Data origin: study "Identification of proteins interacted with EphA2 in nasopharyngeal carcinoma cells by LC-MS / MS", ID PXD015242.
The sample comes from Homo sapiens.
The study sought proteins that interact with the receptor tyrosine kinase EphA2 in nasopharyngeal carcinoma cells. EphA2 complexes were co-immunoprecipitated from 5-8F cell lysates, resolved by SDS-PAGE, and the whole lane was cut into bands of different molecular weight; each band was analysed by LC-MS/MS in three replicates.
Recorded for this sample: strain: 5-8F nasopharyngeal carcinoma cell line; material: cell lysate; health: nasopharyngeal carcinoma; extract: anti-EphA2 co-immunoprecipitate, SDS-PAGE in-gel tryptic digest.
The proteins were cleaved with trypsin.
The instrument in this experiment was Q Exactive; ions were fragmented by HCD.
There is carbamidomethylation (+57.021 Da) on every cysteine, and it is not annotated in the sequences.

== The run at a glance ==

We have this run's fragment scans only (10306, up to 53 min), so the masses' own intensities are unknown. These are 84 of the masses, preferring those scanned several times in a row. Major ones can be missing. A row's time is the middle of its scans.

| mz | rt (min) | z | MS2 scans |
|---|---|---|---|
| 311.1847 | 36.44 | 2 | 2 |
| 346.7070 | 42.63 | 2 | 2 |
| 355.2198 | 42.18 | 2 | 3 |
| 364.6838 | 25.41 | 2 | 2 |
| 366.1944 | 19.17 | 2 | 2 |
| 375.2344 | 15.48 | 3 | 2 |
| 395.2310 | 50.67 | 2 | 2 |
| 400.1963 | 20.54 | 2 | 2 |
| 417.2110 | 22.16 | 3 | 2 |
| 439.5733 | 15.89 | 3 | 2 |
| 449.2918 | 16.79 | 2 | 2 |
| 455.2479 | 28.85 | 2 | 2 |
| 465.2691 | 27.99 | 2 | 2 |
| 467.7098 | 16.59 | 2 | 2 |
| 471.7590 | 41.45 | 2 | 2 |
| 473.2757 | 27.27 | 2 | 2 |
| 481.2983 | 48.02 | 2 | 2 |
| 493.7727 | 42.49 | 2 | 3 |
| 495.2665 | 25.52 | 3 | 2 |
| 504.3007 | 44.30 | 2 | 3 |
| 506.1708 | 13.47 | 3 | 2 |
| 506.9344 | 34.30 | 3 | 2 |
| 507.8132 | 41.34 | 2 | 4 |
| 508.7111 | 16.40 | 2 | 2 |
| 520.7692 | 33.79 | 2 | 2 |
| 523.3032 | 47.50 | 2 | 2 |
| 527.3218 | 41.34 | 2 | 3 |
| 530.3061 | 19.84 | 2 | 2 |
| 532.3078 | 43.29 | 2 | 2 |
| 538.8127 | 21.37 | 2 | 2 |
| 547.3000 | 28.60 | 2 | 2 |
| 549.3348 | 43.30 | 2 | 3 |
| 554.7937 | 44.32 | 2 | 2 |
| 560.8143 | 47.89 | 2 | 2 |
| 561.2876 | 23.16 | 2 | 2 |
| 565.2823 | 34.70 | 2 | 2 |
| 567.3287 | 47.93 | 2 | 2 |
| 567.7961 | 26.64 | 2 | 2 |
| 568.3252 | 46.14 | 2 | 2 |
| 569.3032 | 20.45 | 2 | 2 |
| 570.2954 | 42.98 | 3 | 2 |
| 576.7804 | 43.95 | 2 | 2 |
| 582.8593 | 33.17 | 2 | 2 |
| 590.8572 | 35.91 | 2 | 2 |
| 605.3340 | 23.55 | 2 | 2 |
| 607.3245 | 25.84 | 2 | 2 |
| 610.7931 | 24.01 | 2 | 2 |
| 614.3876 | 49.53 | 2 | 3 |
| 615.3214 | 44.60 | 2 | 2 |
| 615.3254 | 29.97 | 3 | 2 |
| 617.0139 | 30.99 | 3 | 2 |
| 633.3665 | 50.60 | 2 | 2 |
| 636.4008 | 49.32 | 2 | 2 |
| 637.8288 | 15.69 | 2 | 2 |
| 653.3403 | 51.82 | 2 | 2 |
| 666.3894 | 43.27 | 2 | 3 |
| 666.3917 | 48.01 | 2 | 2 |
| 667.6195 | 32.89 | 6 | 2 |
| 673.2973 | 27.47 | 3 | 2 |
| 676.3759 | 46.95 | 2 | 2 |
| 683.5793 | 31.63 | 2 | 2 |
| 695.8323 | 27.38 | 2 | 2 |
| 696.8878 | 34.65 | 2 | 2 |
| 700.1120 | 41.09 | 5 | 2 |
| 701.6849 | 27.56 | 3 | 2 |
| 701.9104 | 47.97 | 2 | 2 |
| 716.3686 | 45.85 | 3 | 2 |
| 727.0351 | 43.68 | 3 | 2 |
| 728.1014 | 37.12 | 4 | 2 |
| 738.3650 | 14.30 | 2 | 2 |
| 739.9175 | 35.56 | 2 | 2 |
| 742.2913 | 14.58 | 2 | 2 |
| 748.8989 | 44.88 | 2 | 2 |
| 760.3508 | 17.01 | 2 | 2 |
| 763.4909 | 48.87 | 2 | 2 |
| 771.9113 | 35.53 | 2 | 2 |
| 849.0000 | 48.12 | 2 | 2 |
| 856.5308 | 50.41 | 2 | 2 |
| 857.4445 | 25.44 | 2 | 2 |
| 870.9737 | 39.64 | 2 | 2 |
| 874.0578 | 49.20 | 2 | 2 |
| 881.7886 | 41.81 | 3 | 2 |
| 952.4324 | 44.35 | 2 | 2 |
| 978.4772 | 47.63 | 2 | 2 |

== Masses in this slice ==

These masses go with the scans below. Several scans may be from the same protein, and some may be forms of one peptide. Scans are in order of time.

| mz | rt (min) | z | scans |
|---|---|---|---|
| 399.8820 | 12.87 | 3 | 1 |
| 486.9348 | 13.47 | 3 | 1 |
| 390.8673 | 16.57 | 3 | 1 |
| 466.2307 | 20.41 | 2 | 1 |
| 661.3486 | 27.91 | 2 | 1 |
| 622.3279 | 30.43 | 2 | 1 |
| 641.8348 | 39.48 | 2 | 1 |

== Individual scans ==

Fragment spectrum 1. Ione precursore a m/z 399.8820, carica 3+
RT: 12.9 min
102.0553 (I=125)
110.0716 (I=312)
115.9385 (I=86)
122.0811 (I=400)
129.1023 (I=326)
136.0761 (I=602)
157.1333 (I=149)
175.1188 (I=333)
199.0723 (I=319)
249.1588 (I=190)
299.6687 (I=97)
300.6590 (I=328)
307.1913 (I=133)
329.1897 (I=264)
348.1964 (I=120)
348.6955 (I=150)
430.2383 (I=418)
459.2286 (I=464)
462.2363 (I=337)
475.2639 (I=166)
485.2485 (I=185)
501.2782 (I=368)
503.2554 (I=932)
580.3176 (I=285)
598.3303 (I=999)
Assignment: GGPPPPPPPATGR, 90%
Matched peaks:
| m/z | ion |
|---|---|
| 175.1188 | y1 |
| 501.2782 | y5 |
| 598.3303 | y6 |
| 299.6687 | y6++ |
| 348.1964 | y7++ |
| 503.2554 | b6 |
| 580.3176 | y6-H2O |
| 485.2485 | b6-H2O |
| 475.2639 | a6 |

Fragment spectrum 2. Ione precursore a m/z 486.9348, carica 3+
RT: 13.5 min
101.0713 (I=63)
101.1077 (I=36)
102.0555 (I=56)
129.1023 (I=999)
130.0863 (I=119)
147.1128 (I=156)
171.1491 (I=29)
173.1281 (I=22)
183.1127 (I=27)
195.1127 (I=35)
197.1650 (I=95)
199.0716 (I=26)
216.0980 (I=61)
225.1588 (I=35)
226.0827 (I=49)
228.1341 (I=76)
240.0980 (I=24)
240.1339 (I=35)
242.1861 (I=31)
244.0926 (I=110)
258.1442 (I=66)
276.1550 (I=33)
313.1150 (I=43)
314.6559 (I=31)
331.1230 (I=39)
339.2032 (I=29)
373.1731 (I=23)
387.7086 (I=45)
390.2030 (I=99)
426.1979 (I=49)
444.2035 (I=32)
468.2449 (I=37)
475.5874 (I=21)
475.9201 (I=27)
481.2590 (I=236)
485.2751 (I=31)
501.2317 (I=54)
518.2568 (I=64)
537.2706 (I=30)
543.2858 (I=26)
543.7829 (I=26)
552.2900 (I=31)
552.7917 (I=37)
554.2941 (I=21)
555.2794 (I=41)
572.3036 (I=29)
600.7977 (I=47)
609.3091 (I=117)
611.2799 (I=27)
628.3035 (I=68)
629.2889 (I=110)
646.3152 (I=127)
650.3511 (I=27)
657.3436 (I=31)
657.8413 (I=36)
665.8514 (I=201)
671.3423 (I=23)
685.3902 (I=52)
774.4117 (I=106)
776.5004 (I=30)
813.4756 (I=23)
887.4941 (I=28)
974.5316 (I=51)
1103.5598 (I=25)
Assignment: KLNGILADEMGLGK, 65% / KADWALRWIGDK, 10% / something else, 25%
More than one peptide fits the precursor and some of the fragments.
Matched peaks (top candidate):
| m/z | ion |
|---|---|
| 147.1128 | y1 |
| 1103.5598 | y11 |
| 552.2900 | y11++ |
| 609.3091 | y12++ |
| 665.8514 | y13++ |
| 242.1861 | b2 |
| 543.2858 | b10++ |
| 129.1023 | y1-H2O |
| 130.0863 | y1-NH3 |
| 543.7829 | y11-NH3++ |
| 600.7977 | y12-NH3++ |
| 657.3436 | y13-NH3++ |
| 225.1588 | b2-NH3 |
| 339.2032 | b3-NH3 |
| 101.1077 | a1 |
| 481.2590 | p-NH3+++ |
| 228.1341 | int(GLG) |
| 102.0555 | Imm-E |
| 552.7917 | y11++ isotope |
| 657.8413 | y13-NH3++ isotope |

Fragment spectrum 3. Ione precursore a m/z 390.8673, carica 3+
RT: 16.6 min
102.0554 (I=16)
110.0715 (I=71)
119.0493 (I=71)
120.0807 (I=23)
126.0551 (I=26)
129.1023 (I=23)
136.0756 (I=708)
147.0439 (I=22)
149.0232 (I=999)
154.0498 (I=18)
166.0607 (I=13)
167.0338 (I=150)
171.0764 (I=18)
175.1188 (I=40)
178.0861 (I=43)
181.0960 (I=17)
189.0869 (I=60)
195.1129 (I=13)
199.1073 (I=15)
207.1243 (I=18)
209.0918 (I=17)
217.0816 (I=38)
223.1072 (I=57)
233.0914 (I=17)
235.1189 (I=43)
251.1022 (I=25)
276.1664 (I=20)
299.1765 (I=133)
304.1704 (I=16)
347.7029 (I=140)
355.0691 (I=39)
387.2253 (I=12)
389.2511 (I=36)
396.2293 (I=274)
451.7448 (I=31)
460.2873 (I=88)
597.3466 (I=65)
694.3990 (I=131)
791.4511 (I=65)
Assignment: unassigned

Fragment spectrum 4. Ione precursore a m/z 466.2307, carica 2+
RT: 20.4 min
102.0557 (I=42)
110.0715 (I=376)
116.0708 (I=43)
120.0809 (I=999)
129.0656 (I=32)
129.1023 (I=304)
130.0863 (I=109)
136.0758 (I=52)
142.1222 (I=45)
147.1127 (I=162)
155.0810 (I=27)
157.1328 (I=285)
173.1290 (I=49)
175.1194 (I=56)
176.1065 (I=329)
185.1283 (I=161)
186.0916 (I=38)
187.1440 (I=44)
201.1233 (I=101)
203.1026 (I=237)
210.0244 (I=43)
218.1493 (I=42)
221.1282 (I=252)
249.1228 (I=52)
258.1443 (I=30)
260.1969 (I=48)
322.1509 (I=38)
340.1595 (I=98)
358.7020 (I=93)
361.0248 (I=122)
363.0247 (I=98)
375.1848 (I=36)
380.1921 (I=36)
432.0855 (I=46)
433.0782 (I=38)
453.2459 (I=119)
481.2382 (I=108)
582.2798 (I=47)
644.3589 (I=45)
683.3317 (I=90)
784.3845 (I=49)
Assignment: FTTEIHPS, 99%
Matched peaks:
| m/z | ion |
|---|---|
| 203.1026 | y2 |
| 340.1595 | y3 |
| 453.2459 | y4 |
| 582.2798 | y5 |
| 683.3317 | y6 |
| 784.3845 | y7 |
| 249.1228 | b2 |
| 322.1509 | y3-H2O |
| 221.1282 | a2 |
| 380.1921 | int(EIH) |
| 481.2382 | int(TEIH) |
| 102.0557 | Imm-E |
| 110.0715 | Imm-H |
| 120.0809 | Imm-F |

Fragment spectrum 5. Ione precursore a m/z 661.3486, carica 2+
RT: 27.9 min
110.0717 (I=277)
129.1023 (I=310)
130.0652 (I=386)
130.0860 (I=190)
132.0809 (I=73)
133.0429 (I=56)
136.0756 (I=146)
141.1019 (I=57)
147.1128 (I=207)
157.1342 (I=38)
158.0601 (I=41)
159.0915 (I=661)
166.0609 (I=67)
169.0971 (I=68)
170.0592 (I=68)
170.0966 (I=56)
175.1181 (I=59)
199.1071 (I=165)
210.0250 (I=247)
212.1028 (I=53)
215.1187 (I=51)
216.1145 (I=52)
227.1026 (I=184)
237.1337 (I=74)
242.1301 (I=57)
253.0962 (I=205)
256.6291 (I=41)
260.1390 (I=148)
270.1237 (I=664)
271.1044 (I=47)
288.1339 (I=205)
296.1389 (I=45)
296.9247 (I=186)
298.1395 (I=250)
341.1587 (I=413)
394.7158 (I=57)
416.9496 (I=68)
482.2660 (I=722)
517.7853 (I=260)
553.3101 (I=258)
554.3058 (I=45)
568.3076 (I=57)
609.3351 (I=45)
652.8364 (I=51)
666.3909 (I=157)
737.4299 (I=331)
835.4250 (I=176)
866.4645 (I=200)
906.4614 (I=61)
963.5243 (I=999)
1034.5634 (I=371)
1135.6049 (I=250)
Assignment: WTAPEAISYRK, 99%
Matched peaks:
| m/z | ion |
|---|---|
| 147.1128 | y1 |
| 553.3101 | y4 |
| 666.3909 | y5 |
| 737.4299 | y6 |
| 866.4645 | y7 |
| 963.5243 | y8 |
| 482.2660 | y8++ |
| 1034.5634 | y9 |
| 517.7853 | y9++ |
| 1135.6049 | y10 |
| 568.3076 | y10++ |
| 288.1339 | b2 |
| 129.1023 | y1-H2O |
| 130.0860 | y1-NH3 |
| 270.1237 | b2-H2O |
| 341.1587 | b3-H2O |
| 260.1390 | a2 |
| 652.8364 | p-NH3++ |
| 141.1019 | int(AP-CO) |
| 169.0971 | int(AP) |
| 199.1071 | int(PE-CO) |
| 227.1026 | int(PE) |
| 298.1395 | int(APE) |
| 136.0756 | Imm-Y |
| 159.0915 | Imm-W |

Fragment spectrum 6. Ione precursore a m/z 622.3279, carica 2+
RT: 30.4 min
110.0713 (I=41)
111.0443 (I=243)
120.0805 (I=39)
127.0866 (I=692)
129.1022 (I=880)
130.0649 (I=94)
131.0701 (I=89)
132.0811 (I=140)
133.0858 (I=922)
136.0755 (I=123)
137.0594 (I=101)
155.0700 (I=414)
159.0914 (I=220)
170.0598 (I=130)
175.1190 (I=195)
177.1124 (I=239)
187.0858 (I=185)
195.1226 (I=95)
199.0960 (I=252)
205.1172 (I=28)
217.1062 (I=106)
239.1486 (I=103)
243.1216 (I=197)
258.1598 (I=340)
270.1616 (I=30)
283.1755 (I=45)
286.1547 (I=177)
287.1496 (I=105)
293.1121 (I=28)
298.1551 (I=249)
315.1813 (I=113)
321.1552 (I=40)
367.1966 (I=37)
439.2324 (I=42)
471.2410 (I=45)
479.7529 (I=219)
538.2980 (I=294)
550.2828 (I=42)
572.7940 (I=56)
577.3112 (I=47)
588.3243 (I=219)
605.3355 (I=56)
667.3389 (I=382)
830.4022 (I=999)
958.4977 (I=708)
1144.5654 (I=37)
Assignment: VWKYEVTYR, 99%
Matched peaks:
| m/z | ion |
|---|---|
| 175.1190 | y1 |
| 439.2324 | y3 |
| 538.2980 | y4 |
| 667.3389 | y5 |
| 830.4022 | y6 |
| 958.4977 | y7 |
| 479.7529 | y7++ |
| 572.7940 | y8++ |
| 286.1547 | b2 |
| 577.3112 | b4 |
| 321.1552 | y2-NH3 |
| 471.2410 | y7-NH3++ |
| 258.1598 | a2 |
| 136.0755 | Imm-Y |
| 159.0914 | Imm-W |

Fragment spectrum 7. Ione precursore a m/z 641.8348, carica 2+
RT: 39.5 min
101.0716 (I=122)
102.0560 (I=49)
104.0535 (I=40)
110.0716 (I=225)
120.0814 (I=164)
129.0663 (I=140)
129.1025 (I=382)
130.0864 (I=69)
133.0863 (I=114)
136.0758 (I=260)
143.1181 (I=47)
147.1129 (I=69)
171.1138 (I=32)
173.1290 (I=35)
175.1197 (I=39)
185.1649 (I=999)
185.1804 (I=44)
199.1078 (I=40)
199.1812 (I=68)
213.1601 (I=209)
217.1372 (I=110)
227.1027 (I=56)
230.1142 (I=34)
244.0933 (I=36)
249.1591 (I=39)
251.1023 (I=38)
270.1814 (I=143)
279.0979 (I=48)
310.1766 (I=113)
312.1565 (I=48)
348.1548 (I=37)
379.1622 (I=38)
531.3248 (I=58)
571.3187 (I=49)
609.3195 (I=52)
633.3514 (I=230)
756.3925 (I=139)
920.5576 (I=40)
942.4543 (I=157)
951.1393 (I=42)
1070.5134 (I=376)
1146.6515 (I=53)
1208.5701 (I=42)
Assignment: VIGAGEFGE(+14.02)VYK, 85% / something else, 15%
Matched peaks:
| m/z | ion |
|---|---|
| 147.1129 | y1 |
| 310.1766 | y2 |
| 609.3195 | y5 |
| 756.3925 | y6 |
| 942.4543 | y8 |
| 1070.5134 | y10 |
| 213.1601 | b2 |
| 270.1814 | b3 |
| 129.1025 | y1-H2O |
| 130.0864 | y1-NH3 |
| 185.1649 | a2 |
| 101.0716 | int(GA-CO) |
| 129.0663 | int(GA) |
| 143.1181 | int(IG-CO) |
| 171.1138 | int(IG) |
| 348.1548 | int(FGE(+14.02)) |
| 102.0560 | Imm-E |
| 120.0814 | Imm-F |
| 136.0758 | Imm-Y |

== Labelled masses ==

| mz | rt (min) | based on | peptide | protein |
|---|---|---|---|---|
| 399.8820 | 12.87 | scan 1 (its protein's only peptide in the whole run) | GGPPPPPPPATGR | WAS (rests on one peptide) |
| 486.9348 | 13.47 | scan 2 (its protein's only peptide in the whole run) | KLNGILADEMGLGK (uncertain) | SRCAP, if the peptide is right (rests on one peptide) |
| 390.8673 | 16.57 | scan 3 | unknown | - |
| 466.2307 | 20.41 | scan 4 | FTTEIHPS | EPHA2 |
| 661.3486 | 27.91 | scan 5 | WTAPEAISYRK | EPHA2 |
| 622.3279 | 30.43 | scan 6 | VWKYEVTYR | EPHA2 |
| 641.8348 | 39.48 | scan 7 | VIGAGEFGE(+14.02)VYK | EPHA2 (or a close relative) |

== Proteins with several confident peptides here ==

- Scans 4, 5, 6 and 7: 4 peptides of Ephrin type-A receptor 2 (EPHA2, P29317). These scans cover residues 466-474, 604-611, 618-629 and 783-793 of its 976 residues. 1 of the peptides could also come from a close relative.